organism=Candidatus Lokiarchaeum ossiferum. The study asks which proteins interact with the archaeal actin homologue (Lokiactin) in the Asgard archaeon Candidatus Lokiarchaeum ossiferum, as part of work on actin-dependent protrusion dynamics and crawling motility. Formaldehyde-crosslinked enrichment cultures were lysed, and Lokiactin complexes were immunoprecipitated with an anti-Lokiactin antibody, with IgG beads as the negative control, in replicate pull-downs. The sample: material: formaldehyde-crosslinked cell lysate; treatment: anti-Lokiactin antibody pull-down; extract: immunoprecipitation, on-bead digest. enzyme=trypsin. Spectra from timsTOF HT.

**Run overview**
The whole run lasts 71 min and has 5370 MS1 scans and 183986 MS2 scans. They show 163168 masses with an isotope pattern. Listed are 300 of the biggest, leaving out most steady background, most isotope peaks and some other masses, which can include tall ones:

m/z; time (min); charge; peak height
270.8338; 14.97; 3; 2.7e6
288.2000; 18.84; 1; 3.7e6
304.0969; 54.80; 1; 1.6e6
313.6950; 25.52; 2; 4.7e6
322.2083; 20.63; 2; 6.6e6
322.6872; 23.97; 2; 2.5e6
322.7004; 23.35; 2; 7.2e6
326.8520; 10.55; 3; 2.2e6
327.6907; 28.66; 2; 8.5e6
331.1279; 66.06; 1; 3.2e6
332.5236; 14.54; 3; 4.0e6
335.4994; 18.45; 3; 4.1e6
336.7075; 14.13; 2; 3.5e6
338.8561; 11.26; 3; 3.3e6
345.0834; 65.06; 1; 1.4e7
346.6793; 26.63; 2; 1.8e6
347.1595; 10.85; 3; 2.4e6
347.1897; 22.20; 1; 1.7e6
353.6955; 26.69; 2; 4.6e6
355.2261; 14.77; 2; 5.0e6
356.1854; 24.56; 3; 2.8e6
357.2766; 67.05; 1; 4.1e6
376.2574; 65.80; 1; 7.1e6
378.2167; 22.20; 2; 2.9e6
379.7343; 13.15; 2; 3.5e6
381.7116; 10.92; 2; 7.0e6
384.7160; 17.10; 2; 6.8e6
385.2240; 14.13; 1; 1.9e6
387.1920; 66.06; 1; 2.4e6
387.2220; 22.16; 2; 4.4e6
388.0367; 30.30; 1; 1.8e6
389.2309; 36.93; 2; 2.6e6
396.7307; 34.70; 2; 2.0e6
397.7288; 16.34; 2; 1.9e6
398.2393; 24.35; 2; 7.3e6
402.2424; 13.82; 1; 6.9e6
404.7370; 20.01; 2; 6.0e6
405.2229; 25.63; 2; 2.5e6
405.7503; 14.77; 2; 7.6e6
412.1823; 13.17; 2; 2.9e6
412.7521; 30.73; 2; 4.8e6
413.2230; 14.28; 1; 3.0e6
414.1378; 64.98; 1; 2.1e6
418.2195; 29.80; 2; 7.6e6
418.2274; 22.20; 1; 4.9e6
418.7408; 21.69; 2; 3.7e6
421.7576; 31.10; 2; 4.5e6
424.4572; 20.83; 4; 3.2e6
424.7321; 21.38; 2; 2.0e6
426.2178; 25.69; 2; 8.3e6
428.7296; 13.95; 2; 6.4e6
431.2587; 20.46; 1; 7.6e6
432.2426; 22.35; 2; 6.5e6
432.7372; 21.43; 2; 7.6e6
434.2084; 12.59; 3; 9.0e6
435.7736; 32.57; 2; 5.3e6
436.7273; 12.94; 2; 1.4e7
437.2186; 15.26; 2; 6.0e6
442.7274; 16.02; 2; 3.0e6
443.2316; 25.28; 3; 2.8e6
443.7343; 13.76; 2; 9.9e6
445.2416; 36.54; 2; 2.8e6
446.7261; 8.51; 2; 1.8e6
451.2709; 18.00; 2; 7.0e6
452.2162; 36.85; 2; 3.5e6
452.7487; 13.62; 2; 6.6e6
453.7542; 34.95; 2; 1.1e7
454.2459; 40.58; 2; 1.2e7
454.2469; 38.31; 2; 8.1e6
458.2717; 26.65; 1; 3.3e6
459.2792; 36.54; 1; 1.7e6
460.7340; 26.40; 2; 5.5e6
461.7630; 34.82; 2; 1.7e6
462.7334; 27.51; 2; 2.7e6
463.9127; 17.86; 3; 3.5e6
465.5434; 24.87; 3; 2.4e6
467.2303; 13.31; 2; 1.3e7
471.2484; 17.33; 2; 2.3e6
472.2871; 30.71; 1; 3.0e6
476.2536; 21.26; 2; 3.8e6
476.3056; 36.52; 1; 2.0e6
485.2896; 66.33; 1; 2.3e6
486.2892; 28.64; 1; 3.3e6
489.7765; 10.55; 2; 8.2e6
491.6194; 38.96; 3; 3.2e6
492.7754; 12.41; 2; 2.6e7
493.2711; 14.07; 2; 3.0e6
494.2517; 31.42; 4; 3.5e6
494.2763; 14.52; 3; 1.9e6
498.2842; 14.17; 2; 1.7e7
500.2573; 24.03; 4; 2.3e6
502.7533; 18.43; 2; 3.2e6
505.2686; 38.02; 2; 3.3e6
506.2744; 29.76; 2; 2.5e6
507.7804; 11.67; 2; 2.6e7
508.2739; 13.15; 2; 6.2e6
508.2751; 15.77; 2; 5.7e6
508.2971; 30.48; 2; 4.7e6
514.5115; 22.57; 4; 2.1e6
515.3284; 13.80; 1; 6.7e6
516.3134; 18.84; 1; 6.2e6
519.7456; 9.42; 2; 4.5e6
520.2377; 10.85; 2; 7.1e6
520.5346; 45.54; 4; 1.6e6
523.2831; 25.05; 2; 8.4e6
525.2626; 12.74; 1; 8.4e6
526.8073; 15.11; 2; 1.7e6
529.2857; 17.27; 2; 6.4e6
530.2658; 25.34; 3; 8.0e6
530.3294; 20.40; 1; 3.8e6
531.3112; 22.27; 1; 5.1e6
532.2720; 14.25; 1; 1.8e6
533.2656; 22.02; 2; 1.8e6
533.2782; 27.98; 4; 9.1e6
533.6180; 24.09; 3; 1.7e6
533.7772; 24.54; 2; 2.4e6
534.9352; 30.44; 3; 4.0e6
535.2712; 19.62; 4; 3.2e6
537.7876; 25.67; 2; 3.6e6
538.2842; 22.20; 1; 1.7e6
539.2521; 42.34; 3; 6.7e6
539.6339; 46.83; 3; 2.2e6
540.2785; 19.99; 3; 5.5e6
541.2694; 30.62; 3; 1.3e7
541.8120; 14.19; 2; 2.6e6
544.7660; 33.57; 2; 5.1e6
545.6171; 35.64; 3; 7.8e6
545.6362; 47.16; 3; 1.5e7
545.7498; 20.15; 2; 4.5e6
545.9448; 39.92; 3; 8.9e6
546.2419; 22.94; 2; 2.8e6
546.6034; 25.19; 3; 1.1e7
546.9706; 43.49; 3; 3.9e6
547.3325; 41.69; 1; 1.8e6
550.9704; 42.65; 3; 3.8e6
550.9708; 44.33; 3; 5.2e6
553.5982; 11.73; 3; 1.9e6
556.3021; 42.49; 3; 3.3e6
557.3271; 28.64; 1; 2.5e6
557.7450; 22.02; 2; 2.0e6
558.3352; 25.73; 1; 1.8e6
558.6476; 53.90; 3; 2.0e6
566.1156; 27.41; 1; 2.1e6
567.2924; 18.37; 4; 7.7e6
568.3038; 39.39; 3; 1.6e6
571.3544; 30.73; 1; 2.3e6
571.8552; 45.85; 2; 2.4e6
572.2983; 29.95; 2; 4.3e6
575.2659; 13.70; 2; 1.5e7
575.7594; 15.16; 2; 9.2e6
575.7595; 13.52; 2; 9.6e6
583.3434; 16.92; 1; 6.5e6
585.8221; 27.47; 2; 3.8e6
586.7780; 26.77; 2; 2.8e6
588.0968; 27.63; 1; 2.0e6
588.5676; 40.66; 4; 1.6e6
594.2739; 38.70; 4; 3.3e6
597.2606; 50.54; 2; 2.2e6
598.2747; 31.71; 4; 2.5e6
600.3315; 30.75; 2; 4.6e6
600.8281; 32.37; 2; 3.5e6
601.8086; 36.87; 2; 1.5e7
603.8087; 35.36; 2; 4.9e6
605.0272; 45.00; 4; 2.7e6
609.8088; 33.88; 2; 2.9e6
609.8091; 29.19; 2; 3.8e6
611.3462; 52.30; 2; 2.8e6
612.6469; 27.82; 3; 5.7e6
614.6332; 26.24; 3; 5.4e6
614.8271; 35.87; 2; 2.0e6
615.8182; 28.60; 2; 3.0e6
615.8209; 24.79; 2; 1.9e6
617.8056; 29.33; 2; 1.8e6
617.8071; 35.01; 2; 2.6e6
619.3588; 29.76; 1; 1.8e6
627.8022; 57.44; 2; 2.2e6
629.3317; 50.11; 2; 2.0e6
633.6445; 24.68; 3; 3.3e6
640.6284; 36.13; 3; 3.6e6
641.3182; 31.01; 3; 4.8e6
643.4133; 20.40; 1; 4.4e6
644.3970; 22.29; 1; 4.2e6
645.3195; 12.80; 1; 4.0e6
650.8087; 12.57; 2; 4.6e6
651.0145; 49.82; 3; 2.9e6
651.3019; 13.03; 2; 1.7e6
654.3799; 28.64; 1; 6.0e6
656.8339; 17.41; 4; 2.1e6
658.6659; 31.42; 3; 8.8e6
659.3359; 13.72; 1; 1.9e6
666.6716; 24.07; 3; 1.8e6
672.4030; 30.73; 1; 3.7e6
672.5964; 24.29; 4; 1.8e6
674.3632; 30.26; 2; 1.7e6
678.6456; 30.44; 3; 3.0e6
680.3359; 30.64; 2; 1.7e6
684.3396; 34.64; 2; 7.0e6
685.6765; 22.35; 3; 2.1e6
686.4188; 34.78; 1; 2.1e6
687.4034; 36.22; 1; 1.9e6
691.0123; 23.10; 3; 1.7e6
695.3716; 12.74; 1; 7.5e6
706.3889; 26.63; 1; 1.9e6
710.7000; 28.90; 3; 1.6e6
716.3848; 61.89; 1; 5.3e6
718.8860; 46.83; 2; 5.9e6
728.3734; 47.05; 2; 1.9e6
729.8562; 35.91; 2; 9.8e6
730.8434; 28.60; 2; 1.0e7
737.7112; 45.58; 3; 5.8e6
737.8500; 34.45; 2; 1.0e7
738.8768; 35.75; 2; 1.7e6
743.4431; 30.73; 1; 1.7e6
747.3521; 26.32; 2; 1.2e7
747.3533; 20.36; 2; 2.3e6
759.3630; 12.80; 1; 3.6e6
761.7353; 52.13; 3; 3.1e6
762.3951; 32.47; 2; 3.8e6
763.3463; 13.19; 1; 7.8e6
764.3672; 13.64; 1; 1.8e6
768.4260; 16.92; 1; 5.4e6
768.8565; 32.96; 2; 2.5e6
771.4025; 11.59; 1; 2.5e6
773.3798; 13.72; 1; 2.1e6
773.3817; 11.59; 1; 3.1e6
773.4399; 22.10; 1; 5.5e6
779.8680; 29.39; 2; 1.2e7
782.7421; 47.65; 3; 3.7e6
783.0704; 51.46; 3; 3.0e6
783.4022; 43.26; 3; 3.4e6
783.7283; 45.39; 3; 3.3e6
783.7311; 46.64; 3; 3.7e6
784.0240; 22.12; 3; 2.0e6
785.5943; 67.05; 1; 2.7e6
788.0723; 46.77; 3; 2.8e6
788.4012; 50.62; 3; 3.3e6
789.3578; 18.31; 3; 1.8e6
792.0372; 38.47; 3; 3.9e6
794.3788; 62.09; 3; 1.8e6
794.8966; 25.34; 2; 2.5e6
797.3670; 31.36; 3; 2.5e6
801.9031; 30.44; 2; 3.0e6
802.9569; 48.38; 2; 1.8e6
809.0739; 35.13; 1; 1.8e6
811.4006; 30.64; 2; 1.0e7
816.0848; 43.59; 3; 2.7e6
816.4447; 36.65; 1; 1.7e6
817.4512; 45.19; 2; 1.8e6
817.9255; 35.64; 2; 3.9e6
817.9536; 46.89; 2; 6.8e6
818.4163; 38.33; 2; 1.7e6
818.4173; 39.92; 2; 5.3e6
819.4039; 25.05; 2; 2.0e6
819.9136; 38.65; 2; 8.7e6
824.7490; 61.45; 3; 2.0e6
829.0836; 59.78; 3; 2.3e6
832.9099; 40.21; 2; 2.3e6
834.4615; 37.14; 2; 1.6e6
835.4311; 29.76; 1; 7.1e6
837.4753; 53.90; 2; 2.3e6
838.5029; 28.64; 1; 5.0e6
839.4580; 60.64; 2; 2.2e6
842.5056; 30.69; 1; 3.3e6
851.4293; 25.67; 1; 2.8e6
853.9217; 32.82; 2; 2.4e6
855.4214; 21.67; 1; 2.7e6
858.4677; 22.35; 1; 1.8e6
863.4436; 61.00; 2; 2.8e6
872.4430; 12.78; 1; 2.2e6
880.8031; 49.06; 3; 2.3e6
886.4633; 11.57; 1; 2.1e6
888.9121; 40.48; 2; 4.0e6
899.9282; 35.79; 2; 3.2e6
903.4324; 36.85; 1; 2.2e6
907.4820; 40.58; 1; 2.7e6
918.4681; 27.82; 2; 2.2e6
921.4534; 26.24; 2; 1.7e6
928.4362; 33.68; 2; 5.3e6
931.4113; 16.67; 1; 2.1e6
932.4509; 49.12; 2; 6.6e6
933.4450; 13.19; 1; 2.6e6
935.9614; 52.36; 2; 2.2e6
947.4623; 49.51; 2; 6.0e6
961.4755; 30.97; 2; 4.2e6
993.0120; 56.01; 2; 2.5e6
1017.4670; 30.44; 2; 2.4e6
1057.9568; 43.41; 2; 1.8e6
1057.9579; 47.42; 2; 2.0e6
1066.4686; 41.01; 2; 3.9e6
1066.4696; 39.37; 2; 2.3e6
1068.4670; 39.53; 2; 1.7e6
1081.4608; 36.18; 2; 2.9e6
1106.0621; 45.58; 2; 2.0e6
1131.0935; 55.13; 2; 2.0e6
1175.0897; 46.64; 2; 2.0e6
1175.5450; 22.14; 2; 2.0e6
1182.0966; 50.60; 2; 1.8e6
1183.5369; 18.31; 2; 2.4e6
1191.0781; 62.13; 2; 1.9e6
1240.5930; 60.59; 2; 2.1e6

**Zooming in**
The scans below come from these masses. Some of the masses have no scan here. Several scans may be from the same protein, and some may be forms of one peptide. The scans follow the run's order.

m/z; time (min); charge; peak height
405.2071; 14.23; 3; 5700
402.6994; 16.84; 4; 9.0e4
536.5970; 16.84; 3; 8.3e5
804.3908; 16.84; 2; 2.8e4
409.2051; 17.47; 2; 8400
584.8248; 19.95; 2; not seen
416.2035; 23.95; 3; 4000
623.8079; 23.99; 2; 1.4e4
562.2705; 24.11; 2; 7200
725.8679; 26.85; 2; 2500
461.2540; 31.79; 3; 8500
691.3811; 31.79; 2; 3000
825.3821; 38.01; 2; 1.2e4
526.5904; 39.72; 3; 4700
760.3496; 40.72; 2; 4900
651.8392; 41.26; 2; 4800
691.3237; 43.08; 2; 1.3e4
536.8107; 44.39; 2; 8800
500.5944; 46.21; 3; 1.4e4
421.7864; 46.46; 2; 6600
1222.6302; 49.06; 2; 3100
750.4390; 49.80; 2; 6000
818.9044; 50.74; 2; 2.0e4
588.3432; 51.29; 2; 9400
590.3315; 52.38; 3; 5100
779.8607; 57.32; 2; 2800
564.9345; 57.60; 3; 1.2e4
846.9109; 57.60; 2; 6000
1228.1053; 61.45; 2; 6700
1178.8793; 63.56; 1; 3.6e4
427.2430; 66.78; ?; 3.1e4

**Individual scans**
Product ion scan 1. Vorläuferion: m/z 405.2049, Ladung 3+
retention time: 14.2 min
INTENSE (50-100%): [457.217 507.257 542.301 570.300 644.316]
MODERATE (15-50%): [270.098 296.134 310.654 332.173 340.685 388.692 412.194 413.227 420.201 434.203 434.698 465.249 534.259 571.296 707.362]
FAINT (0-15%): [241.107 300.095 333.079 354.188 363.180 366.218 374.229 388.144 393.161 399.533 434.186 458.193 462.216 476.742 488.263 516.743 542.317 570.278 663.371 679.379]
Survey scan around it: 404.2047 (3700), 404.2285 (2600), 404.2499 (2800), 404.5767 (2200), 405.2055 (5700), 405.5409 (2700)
Potential peptides: {"REGNIHC[Carbamidomethyl]LSK": "confident"}
Protein: Potassium-transporting ATPase ATP-binding subunit (NEF87_001458, A0ABY6HNT4)
Matched peaks:
354.188 b6^2
399.533 prec-NH3^3
434.203 b7^2
457.217 b4
507.257 y4
534.259 b9^2
570.300 b5
644.316 y5
707.362 b6

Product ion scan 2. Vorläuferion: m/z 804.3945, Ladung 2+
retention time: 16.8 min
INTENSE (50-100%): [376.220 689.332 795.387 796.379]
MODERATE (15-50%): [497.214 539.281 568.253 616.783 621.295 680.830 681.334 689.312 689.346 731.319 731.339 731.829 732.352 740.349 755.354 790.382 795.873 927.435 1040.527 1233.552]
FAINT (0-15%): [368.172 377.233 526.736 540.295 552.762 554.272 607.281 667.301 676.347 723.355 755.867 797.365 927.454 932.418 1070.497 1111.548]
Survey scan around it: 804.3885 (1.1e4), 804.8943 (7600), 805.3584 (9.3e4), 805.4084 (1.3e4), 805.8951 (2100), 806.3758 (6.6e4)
Potential peptides: {"VMHEALHNHYTQK": "confident"}
Matched peaks:
368.172 b3
376.220 y3
497.214 b4
526.736 b9-NH3^2
539.281 y4
568.253 b5
616.783 b10^2
667.301 b11^2
676.347 y5
680.830 y11-NH3^2
681.334 b6
689.332 y11^2
731.339 b12^2
790.382 y6
795.387 prec-H2O^2
795.873 prec-NH3^2
927.435 y7
1040.527 y8
1111.548 y9

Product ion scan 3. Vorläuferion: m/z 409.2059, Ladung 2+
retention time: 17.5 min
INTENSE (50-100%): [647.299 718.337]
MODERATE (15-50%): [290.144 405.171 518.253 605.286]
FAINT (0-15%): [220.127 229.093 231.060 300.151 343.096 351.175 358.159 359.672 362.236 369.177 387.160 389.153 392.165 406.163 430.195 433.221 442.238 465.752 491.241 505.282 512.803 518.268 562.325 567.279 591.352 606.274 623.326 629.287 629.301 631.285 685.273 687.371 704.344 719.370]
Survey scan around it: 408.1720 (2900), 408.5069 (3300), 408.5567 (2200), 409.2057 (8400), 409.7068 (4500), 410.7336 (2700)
Potential peptides: {"VAEIDDR": "confident"}
Protein: Uncharacterized protein (NEF87_004042, A0ABY6HY19)
Matched peaks:
231.060 internal DD
290.144 y2
300.151 b3
358.159 internal EID
359.672 y6^2
387.160 y3-H2O
405.171 y3
518.253 y4
629.287 y5-H2O
647.299 y5
718.337 y6

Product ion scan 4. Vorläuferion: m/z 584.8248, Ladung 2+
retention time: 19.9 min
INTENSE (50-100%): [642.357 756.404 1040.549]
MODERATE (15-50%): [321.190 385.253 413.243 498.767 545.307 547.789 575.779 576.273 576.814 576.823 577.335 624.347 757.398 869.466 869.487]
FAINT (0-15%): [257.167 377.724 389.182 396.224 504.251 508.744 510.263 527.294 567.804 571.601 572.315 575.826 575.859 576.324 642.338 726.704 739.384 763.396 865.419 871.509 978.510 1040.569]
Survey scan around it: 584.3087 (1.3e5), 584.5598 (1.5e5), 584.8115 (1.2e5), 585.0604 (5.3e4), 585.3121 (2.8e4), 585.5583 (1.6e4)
Potential peptides: {"KGNINPQIER": "confident"}
Protein: Potassium-transporting ATPase ATP-binding subunit (NEF87_001458, A0ABY6HNT4)
Matched peaks:
396.224 b4-NH3
510.263 b5-NH3
527.294 b5
545.307 y4
575.826 prec-H2O^2
576.324 prec-H2O^2 13C
576.823 prec-H2O^2 13C2
624.347 b6
642.357 y5
756.404 y6
869.487 y7
1040.549 y9

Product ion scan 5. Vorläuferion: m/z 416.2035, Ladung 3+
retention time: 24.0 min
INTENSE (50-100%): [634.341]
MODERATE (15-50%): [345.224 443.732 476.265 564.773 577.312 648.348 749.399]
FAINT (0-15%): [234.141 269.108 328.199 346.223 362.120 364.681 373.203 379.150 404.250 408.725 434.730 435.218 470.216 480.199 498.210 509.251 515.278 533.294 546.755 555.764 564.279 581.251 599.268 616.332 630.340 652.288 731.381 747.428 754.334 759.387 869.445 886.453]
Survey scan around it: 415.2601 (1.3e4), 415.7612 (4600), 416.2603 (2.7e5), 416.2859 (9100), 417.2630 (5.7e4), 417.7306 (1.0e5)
Potential peptides: {"TQMHTATMGIR": "confident"}
Protein: Uncharacterized protein (NEF87_004042, A0ABY6HY19)
Matched peaks:
269.108 internal MH
328.199 y3-NH3
345.224 y3
434.730 y8-H2O^2
435.218 y8-NH3^2
443.732 y8^2
470.216 a4
476.265 y4
480.199 b9^2
498.210 b4
509.251 y9^2
564.279 y10-H2O^2
564.773 y10-NH3^2
577.312 y5
581.251 b5-H2O
599.268 b5
630.340 y6-H2O
648.348 y6
652.288 b6-H2O
731.381 y7-H2O
749.399 y7
886.453 y8

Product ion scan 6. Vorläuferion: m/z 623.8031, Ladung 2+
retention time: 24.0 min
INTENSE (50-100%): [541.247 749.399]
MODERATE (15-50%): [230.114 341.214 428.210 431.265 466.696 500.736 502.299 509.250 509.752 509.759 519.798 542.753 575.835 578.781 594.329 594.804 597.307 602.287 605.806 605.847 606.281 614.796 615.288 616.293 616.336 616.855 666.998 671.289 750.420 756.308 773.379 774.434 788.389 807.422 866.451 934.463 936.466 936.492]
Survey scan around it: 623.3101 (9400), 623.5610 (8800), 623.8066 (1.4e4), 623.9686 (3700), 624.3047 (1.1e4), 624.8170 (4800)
Potential peptides: {"TQMHTATMGIR": "possible"}
Protein: Uncharacterized protein (NEF87_004042, A0ABY6HY19), if the peptide is right
Matched peaks:
230.114 b2
500.736 y9-NH3^2
509.250 y9^2
509.752 y9^2 13C
614.796 prec-H2O^2
615.288 prec-NH3^2
749.399 y7

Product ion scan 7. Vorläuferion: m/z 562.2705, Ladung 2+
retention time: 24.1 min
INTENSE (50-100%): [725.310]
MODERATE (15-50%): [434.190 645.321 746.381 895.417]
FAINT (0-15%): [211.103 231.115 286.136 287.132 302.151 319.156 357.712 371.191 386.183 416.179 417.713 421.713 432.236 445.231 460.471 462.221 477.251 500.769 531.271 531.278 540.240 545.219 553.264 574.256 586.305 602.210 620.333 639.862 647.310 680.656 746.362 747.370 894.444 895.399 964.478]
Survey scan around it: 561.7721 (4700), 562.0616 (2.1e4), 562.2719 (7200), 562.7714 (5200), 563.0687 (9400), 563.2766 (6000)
Potential peptides: {"EVGIYQDGDK": "probable"}
Protein: Potassium-transporting ATPase ATP-binding subunit (NEF87_001458, A0ABY6HNT4)
Matched peaks:
286.136 b3
319.156 y3
416.179 y4-H2O
434.190 y4
545.219 y5-NH3
553.264 prec-H2O^2
725.310 y6
895.417 y8

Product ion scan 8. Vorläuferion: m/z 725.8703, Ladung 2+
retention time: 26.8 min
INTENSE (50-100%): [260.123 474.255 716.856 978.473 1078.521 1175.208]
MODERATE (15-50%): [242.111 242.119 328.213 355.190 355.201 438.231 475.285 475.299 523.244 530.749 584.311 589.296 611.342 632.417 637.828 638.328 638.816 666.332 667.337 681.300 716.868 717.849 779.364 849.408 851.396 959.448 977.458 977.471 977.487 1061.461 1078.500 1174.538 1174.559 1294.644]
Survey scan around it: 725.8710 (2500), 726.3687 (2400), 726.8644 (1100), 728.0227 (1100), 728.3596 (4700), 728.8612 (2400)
Potential peptides: {"TGTLTQNEMTVQK": "probable"}
Protein: Potassium-transporting ATPase ATP-binding subunit (NEF87_001458, A0ABY6HNT4)
Matched peaks:
242.111 b3-H2O
260.123 b3
355.201 b4-H2O
474.255 b5
475.285 y4
530.749 y9-H2O^2
584.311 b6-H2O
589.296 y5-NH3
637.828 y11-H2O^2
638.328 y11-H2O^2 13C
666.332 y12-H2O^2
716.856 prec-H2O^2
849.408 y7
959.448 y8-H2O
977.471 y8
1078.521 y9
1174.559 y10-NH3

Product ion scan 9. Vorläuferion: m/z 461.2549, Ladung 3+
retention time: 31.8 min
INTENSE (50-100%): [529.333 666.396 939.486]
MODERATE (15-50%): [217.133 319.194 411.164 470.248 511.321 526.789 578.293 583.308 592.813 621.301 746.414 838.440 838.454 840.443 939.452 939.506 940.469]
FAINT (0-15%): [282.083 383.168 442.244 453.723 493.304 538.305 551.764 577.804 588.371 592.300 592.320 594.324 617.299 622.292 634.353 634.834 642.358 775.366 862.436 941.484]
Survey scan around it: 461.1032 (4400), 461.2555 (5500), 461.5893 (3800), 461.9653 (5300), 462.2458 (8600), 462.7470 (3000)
Potential peptides: {"VVMITGDHPITAK": "confident"}
Protein: Potassium-transporting ATPase ATP-binding subunit (NEF87_001458, A0ABY6HNT4)
Matched peaks:
319.194 y3
411.164 internal TGDH
470.248 y9^2
511.321 y5-H2O
526.789 y10^2
529.333 y5
583.308 y11-H2O^2
666.396 y6
838.440 y8
939.486 y9

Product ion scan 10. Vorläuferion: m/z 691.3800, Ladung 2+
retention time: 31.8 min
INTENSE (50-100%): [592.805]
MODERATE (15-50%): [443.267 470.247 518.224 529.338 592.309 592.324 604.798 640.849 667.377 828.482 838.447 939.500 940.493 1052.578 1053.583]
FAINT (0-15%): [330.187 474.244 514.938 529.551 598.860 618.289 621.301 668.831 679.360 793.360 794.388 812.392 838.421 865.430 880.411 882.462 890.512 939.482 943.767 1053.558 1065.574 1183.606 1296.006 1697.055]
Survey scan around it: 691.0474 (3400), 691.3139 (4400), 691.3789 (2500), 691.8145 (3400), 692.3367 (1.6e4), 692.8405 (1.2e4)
The same neutral mass as scan 9, in a different charge state and at about the same time. Shared peaks include that scan's y5, y8, y9 and y9^2.
Potential peptides: {"VVMITGDHPITAK": "probable"}
Protein: Potassium-transporting ATPase ATP-binding subunit (NEF87_001458, A0ABY6HNT4)
Matched peaks:
330.187 b3
443.267 b4
470.247 y9^2
529.338 y5
592.309 y11^2
838.447 y8
939.482 y9
1052.578 y10
1053.583 y10 13C
1183.606 y11

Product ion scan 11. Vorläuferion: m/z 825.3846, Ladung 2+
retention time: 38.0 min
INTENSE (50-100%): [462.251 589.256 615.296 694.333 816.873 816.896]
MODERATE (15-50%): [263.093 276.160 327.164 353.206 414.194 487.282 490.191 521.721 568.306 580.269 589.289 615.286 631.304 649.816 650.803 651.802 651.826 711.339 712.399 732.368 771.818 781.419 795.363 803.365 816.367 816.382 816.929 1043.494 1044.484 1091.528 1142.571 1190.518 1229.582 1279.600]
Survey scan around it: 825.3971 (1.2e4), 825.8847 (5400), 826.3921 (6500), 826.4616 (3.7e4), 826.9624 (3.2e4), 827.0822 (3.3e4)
Potential peptides: {"FDGTSVSDEHLWTR": "probable"}
Protein: aminomethyltransferase (NEF87_002430, A0ABY6HRW2)
Matched peaks:
462.251 y3
490.191 b5-H2O
589.256 b6-H2O
615.296 y10^2
694.333 y12^2
712.399 y5
816.382 prec-H2O^2
816.873 prec-NH3^2
1043.494 y8
1142.571 y9
1229.582 y10

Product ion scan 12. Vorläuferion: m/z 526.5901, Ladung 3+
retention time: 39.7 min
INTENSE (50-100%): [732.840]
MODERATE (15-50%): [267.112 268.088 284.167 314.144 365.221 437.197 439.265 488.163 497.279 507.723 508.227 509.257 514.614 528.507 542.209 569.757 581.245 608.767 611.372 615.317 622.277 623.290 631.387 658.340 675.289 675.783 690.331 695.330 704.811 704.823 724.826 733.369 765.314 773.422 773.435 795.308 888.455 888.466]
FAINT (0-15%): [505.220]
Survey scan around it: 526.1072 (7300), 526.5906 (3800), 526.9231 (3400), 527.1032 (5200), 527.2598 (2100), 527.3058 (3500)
Potential peptides: {"IGFDQEDYLNVHK": "confident"}
Protein: Condensation domain-containing protein (NEF87_000645, A0ABY6HLV5)
Matched peaks:
284.167 y2
488.163 internal DQED
497.279 y4
509.257 y8^2
622.277 y10-NH3^2
695.330 y11-H2O^2
732.840 y12^2
773.435 y6
888.455 y7

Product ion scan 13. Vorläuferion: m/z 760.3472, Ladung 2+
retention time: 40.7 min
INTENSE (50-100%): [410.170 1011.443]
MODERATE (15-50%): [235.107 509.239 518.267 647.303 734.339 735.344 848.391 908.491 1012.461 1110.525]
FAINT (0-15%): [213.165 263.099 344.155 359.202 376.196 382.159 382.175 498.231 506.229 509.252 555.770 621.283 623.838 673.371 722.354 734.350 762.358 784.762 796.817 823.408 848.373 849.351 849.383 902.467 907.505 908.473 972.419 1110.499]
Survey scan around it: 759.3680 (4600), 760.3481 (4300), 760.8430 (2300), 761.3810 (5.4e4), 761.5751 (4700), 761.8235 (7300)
Potential peptides: {"DFFVYNSETNQR": "confident"}
Protein: Uncharacterized protein (NEF87_004042, A0ABY6HY19)
Matched peaks:
235.107 a2
263.099 b2
344.155 internal TNQ
382.175 a3
410.170 b3
506.229 y8^2
509.239 b4
518.267 y4
555.770 y9^2
647.303 y5
734.339 y6
848.391 y7
1011.443 y8
1110.525 y9

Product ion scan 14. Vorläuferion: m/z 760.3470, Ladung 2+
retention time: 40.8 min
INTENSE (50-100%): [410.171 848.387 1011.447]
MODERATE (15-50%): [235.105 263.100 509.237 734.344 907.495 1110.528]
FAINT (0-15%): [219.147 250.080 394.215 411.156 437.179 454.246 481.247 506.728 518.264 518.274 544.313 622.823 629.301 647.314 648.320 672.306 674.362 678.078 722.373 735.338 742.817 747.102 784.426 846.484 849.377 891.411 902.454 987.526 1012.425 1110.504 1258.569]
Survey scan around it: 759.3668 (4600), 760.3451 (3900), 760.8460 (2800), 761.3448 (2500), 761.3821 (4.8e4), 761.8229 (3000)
The same precursor as scan 13 and at about the same time. Recurring here: that scan's b3, b4, y4, y5, y6, y7, y8 and y9.
Potential peptides: {"DFFVYNSETNQR": "confident"}
Protein: Uncharacterized protein (NEF87_004042, A0ABY6HY19)
Matched peaks:
235.105 a2
263.100 b2
394.215 internal FFV
410.171 b3
481.247 a4
509.237 b4
518.264 y4
629.301 y10^2
647.314 y5
672.306 b5
734.344 y6
848.387 y7
1011.447 y8
1110.528 y9

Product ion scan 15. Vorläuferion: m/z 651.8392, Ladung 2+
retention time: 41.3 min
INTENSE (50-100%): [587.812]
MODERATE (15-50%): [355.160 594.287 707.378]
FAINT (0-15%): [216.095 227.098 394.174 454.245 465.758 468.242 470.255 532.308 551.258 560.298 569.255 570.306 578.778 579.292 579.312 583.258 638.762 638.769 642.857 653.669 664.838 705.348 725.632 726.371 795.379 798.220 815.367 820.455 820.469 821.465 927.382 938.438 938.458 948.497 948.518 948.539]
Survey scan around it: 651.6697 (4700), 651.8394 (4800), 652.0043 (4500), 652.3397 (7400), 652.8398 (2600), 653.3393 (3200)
Potential peptides: {"GAPEQLLSIC[Carbamidomethyl]SK": "confident"}
Protein: Potassium-transporting ATPase ATP-binding subunit (NEF87_001458, A0ABY6HNT4)
Matched peaks:
355.160 b4
394.174 y3
465.758 y8-H2O^2
468.242 internal PEQL
579.292 y10-NH3^2
587.812 y10^2
594.287 y5
707.378 y6
820.455 y7
948.518 y8

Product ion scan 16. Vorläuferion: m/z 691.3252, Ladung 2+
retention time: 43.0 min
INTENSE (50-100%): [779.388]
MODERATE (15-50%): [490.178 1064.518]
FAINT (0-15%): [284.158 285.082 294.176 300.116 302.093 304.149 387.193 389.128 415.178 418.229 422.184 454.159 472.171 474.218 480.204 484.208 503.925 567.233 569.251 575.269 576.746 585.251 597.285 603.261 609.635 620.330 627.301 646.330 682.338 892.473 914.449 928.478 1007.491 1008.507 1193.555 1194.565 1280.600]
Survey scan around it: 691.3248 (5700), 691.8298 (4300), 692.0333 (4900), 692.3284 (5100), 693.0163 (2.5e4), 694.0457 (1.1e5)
Potential peptides: {"TSEGDIPIFC[Carbamidomethyl]SR": "confident"}
Protein: aminomethyltransferase (NEF87_002430, A0ABY6HRW2)
Matched peaks:
300.116 b3-H2O
389.128 internal SEGD
422.184 y3
472.171 b5-H2O
490.178 b5
569.251 y4
575.269 a6
585.251 b6-H2O
597.285 y10^2
603.261 b6
682.338 y5
779.388 y6
892.473 y7
1007.491 y8
1064.518 y9
1193.555 y10
1194.565 y10 13C
1280.600 y11

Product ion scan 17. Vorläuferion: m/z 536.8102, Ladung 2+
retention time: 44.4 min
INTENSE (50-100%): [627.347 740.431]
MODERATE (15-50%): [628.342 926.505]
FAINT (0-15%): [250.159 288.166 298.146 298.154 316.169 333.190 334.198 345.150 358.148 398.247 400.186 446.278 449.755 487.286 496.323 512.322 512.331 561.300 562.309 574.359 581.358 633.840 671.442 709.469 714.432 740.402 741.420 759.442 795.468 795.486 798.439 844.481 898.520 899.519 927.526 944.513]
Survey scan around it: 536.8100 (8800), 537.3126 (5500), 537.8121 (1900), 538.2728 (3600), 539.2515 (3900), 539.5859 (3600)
Potential peptides: {"RIEIDLWK": "confident"}
Protein: Uncharacterized protein (NEF87_004042, A0ABY6HY19)
Matched peaks:
316.169 y2-NH3
333.190 y2
446.278 y3
449.755 y7-H2O^2
512.322 b4
561.300 y4
627.347 b5
740.431 b6
898.520 y7-H2O
926.505 b7

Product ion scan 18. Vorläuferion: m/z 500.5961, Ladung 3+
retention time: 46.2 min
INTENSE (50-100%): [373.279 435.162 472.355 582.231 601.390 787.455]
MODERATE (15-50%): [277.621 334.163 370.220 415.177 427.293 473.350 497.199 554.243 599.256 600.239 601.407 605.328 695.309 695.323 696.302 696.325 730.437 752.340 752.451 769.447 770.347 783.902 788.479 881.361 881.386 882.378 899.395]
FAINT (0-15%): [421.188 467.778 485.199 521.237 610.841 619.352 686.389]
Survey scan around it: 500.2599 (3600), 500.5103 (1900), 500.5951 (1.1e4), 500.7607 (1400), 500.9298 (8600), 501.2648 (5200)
Potential peptides: {"EDAHFIGEEVLLK": "confident"}
Protein: aminomethyltransferase (NEF87_002430, A0ABY6HRW2)
Matched peaks:
373.279 y3
435.162 b4-H2O
472.355 y4
582.231 b5-H2O
600.239 b5
601.390 y5
619.352 y11-H2O^2
695.309 b6-H2O
730.437 y6
752.340 b7-H2O
769.447 y7-H2O
770.347 b7
787.455 y7
881.386 b8-H2O
899.395 b8

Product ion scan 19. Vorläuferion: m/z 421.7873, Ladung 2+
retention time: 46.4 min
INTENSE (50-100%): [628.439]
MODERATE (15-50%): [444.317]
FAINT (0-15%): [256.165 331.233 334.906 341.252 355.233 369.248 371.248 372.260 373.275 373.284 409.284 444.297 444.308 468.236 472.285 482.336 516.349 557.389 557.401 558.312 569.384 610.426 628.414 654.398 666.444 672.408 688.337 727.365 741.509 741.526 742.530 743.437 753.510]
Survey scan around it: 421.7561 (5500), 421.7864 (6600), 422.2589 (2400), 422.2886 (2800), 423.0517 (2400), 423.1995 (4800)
Potential peptides: {"TIALALIK": "confident"}
Protein: aminomethyltransferase (NEF87_002430, A0ABY6HRW2)
Matched peaks:
256.165 internal ALA
369.248 internal IALA
373.284 y3
444.317 y4
557.401 y5
628.439 y6
741.526 y7

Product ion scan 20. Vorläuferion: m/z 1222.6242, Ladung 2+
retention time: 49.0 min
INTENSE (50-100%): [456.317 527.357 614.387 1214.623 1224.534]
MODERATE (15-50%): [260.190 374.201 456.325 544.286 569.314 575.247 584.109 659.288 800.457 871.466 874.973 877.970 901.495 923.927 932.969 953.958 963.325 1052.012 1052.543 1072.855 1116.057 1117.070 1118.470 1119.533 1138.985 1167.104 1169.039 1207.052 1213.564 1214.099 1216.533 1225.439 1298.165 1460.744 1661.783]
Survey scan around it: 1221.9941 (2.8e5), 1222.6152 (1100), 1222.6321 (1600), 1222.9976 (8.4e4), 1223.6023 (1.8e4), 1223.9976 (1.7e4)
Potential peptides: {"VIESNELSIDESNLTGESAPVLK": "probable"}
Protein: Potassium-transporting ATPase ATP-binding subunit (NEF87_001458, A0ABY6HNT4)
Matched peaks:
456.317 y4
527.357 y5
614.387 y6
800.457 y8
877.970 y17-H2O^2
901.495 y9
1052.012 y20^2
1214.099 prec-NH3^2

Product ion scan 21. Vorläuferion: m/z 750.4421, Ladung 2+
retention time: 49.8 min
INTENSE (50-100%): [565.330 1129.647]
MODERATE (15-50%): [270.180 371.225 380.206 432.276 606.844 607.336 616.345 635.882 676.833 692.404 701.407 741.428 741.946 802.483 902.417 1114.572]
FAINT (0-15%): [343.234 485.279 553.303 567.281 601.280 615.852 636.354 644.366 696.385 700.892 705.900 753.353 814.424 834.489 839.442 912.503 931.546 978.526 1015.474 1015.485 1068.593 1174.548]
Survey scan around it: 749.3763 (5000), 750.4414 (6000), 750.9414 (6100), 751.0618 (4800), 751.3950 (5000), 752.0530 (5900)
Potential peptides: {"VLGTPTEGSLLTLAK": "probable"}
Protein: Potassium-transporting ATPase ATP-binding subunit (NEF87_001458, A0ABY6HNT4)
Matched peaks:
270.180 b3
343.234 a4
371.225 b4
432.276 y4
565.330 y11^2
606.844 y12-H2O^2
607.336 y12-NH3^2
615.852 y12^2
644.366 y13^2
700.892 y14^2
741.428 prec-H2O^2
931.546 y9
1068.593 b11
1129.647 y11

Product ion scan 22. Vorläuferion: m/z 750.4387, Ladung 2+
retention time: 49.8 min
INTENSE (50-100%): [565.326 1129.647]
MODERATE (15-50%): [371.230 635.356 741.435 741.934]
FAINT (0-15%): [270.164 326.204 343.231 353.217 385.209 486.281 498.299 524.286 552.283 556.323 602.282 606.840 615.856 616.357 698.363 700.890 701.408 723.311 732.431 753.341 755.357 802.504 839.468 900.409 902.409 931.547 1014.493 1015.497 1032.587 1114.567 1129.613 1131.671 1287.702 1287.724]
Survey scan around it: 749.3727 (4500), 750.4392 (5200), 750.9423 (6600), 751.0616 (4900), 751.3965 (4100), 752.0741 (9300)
Same precursor as scan 21 and at about the same time. The peaks in common include scan 21's b4, y9, y11, y11^2, y12^2 and y14^2.
Potential peptides: {"VLGTPTEGSLLTLAK": "confident"}
Protein: Potassium-transporting ATPase ATP-binding subunit (NEF87_001458, A0ABY6HNT4)
Matched peaks:
353.217 b4-H2O
371.230 b4
556.323 y11-H2O^2
565.326 y11^2
606.840 y12-H2O^2
615.856 y12^2
616.357 y12^2 13C
635.356 y13-H2O^2
698.363 b7
700.890 y14^2
741.435 prec-H2O^2
741.934 prec-NH3^2
802.504 y8
931.547 y9
1032.587 y10
1129.647 y11
1287.724 y13

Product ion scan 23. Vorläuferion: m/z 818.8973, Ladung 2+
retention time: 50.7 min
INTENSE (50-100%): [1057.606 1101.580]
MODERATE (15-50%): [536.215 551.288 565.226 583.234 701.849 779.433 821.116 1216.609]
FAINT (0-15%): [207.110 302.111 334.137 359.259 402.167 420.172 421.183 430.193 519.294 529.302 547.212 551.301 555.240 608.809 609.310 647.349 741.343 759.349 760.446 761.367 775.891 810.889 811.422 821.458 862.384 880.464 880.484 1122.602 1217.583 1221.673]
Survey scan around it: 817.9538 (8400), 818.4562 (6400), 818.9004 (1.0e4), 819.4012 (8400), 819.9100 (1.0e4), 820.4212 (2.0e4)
Potential peptides: {"SFWDPSDENSIIVK": "probable"}
Protein: Uncharacterized protein (NEF87_004042, A0ABY6HY19)
Matched peaks:
207.110 a2
302.111 internal WD
359.259 y3
421.183 b3
536.215 b4
551.288 y10^2
608.809 y11^2
609.310 y11^2 13C
701.849 y12^2
1101.580 y10
1216.609 y11

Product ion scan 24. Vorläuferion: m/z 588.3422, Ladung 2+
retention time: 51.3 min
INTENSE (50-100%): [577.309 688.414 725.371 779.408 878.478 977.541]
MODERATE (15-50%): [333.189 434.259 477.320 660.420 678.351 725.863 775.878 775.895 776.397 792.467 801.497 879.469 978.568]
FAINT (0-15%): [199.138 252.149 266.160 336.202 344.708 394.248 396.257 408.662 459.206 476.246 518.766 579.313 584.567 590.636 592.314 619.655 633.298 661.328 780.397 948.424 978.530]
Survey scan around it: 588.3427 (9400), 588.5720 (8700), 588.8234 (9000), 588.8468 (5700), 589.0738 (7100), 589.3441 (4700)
Potential peptides: {"VVVVTTPFWK": "confident"}
Protein: aminomethyltransferase (NEF87_002430, A0ABY6HRW2)
Matched peaks:
333.189 y2
577.309 y4
661.328 y5-NH3
678.351 y5
779.408 y6
878.478 y7
977.541 y8

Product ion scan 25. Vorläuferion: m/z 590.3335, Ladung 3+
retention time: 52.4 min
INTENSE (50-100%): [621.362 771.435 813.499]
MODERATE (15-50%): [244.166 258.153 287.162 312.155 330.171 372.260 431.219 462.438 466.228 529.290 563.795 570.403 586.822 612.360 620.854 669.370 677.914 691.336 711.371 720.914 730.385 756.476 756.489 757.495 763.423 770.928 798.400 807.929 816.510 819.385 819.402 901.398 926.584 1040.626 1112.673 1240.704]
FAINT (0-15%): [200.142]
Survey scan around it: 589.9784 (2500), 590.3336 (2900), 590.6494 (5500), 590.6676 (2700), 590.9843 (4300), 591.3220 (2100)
Potential peptides: {"NITSIEANLGWVVKPK": "confident"}
Protein: aminomethyltransferase (NEF87_002430, A0ABY6HRW2)
Matched peaks:
200.142 a2
244.166 y2
312.155 b3-NH3
372.260 y3
570.403 y5
620.854 y11^2
711.371 b7-H2O
720.914 y13^2
756.476 y6
763.423 b14^2
771.435 y14^2
813.499 y7
926.584 y8
1040.626 y9
1240.704 y11

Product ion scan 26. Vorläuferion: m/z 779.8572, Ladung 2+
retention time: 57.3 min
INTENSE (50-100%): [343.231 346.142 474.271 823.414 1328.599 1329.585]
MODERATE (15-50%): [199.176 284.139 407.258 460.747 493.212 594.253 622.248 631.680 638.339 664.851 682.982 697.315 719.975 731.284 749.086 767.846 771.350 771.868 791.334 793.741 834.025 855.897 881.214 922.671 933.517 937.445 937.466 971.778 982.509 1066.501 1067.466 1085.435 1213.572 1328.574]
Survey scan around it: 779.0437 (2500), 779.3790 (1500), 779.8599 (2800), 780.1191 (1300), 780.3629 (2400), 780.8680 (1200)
Potential peptides: {"MVDFENWYMPVK": "confident"}
Protein: aminomethyltransferase (NEF87_002430, A0ABY6HRW2)
Matched peaks:
343.231 y3
346.142 b3
474.271 y4
493.212 b4
594.253 a5
622.248 b5
771.350 prec-NH3^2
823.414 y6
937.466 y7
1066.501 y8
1085.435 b8
1213.572 y9
1328.599 y10

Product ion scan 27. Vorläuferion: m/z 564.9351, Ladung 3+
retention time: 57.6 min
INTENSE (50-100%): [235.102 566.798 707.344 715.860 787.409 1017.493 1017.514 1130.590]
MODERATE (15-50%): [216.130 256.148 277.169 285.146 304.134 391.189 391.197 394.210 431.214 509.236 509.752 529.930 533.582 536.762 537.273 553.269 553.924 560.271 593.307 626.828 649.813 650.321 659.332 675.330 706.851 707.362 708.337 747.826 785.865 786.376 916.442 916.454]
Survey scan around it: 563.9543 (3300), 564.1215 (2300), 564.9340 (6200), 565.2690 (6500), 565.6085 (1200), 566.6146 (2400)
Potential peptides: {"DFNWLTEHIENFK": "confident"}
Protein: aminomethyltransferase (NEF87_002430, A0ABY6HRW2)
Matched peaks:
391.197 y3-NH3
394.210 y6^2
509.236 internal EHIE
537.273 y4
650.321 y10-NH3^2
706.851 y11-H2O^2
707.344 y11-NH3^2
715.860 y11^2
787.409 y6
916.454 y7
1017.493 y8
1130.590 y9

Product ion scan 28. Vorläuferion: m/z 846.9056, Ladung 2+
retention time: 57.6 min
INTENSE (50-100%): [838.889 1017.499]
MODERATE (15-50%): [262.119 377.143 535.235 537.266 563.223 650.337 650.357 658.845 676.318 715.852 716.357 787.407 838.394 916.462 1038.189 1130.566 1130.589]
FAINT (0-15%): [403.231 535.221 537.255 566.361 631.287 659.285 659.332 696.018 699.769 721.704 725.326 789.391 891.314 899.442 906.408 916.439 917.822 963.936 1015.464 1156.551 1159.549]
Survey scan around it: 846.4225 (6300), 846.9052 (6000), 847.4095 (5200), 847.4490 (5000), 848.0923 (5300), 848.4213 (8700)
Same neutral mass as scan 27, at another charge and at about the same time. Shared peaks include that scan's y4, y6, y7, y8, y9 and y11^2.
Potential peptides: {"DFNWLTEHIENFK": "confident"}
Protein: aminomethyltransferase (NEF87_002430, A0ABY6HRW2)
Matched peaks:
262.119 internal FN
377.143 b3
535.235 a4
537.266 y4
563.223 b4
650.357 y5
658.845 y10^2
659.285 b5-NH3
676.318 b5
715.852 y11^2
787.407 y6
789.391 y12^2
838.394 prec-NH3^2
899.442 y7-NH3
906.408 b7
916.462 y7
1017.499 y8
1130.589 y9
1156.551 b9

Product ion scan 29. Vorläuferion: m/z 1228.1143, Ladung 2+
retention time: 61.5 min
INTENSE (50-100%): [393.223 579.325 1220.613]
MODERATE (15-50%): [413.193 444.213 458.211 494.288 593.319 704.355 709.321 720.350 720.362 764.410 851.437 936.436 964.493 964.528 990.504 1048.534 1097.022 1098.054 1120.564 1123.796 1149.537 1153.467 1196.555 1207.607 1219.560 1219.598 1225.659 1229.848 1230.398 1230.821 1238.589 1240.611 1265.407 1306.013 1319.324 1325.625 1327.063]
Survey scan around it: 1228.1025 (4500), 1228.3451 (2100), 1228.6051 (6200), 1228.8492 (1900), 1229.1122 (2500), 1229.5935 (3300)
Potential peptides: {"VYSGAEISQLAENEISNASVFAR": "probable"}
Protein: Potassium-transporting ATPase ATP-binding subunit (NEF87_001458, A0ABY6HNT4)
Matched peaks:
393.223 y3
444.213 internal NEIS
579.325 y5
704.355 y13^2
720.362 b7
764.410 y7
851.437 y8
964.528 y9
1048.534 b10
1097.022 y21^2
1207.607 y11
1219.598 prec-NH3^2

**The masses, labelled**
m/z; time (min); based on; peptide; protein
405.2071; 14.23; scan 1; REGNIHC[Carbamidomethyl]LSK; Potassium-transporting ATPase ATP-binding subunit (A0ABY6HNT4)
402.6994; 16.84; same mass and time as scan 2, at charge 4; VMHEALHNHYTQK; -
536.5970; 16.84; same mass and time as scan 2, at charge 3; VMHEALHNHYTQK; -
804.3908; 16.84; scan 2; VMHEALHNHYTQK; -
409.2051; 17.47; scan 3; VAEIDDR; Uncharacterized protein (A0ABY6HY19)
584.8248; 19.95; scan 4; KGNINPQIER; Potassium-transporting ATPase ATP-binding subunit (A0ABY6HNT4)
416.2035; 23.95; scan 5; TQMHTATMGIR; Uncharacterized protein (A0ABY6HY19)
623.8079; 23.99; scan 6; TQMHTATMGIR (uncertain); Uncharacterized protein (A0ABY6HY19), if the peptide is right
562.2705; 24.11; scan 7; EVGIYQDGDK; Potassium-transporting ATPase ATP-binding subunit (A0ABY6HNT4)
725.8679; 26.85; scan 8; TGTLTQNEMTVQK; Potassium-transporting ATPase ATP-binding subunit (A0ABY6HNT4)
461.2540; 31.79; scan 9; VVMITGDHPITAK; Potassium-transporting ATPase ATP-binding subunit (A0ABY6HNT4)
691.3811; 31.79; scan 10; VVMITGDHPITAK; Potassium-transporting ATPase ATP-binding subunit (A0ABY6HNT4)
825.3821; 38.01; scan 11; FDGTSVSDEHLWTR; aminomethyltransferase (A0ABY6HRW2)
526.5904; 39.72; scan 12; IGFDQEDYLNVHK; Condensation domain-containing protein (A0ABY6HLV5)
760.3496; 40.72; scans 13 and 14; DFFVYNSETNQR; Uncharacterized protein (A0ABY6HY19)
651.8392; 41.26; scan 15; GAPEQLLSIC[Carbamidomethyl]SK; Potassium-transporting ATPase ATP-binding subunit (A0ABY6HNT4)
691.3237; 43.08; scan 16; TSEGDIPIFC[Carbamidomethyl]SR; aminomethyltransferase (A0ABY6HRW2)
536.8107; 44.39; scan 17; RIEIDLWK; Uncharacterized protein (A0ABY6HY19)
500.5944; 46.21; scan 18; EDAHFIGEEVLLK; aminomethyltransferase (A0ABY6HRW2)
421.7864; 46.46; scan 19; TIALALIK; aminomethyltransferase (A0ABY6HRW2)
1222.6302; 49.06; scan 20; VIESNELSIDESNLTGESAPVLK; Potassium-transporting ATPase ATP-binding subunit (A0ABY6HNT4)
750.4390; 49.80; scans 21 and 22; VLGTPTEGSLLTLAK; Potassium-transporting ATPase ATP-binding subunit (A0ABY6HNT4)
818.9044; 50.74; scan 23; SFWDPSDENSIIVK; Uncharacterized protein (A0ABY6HY19)
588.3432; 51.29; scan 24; VVVVTTPFWK; aminomethyltransferase (A0ABY6HRW2)
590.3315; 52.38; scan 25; NITSIEANLGWVVKPK; aminomethyltransferase (A0ABY6HRW2)
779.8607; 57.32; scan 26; MVDFENWYMPVK; aminomethyltransferase (A0ABY6HRW2)
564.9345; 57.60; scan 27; DFNWLTEHIENFK; aminomethyltransferase (A0ABY6HRW2)
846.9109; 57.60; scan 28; DFNWLTEHIENFK; aminomethyltransferase (A0ABY6HRW2)
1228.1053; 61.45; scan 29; VYSGAEISQLAENEISNASVFAR; Potassium-transporting ATPase ATP-binding subunit (A0ABY6HNT4)
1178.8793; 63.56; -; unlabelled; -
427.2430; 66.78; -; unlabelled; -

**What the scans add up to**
- Scans 1, 4, 7, 8, 9, 10, 15, 20, 21, 22 and 29: 9 peptides of Potassium-transporting ATPase ATP-binding subunit (NEF87_001458, A0ABY6HNT4). These scans cover residues 157-179, 334-346, 414-438, 462-483, 571-583 and 588-620 of its 941 residues.
- Scans 3, 5, 13, 14, 17 and 23: 5 peptides of Uncharacterized protein (NEF87_004042, A0ABY6HY19). These scans cover residues 67-85, 142-155 and 275-293 of its 408 residues. Scan 6 may belong here too.
- Scans 11, 16, 18, 19, 24, 25, 26, 27 and 28: 8 peptides of aminomethyltransferase (NEF87_002430, A0ABY6HRW2). These scans cover residues 20-45, 126-138, 185-196, 263-291, 340-347 and 368-377 of its 379 residues.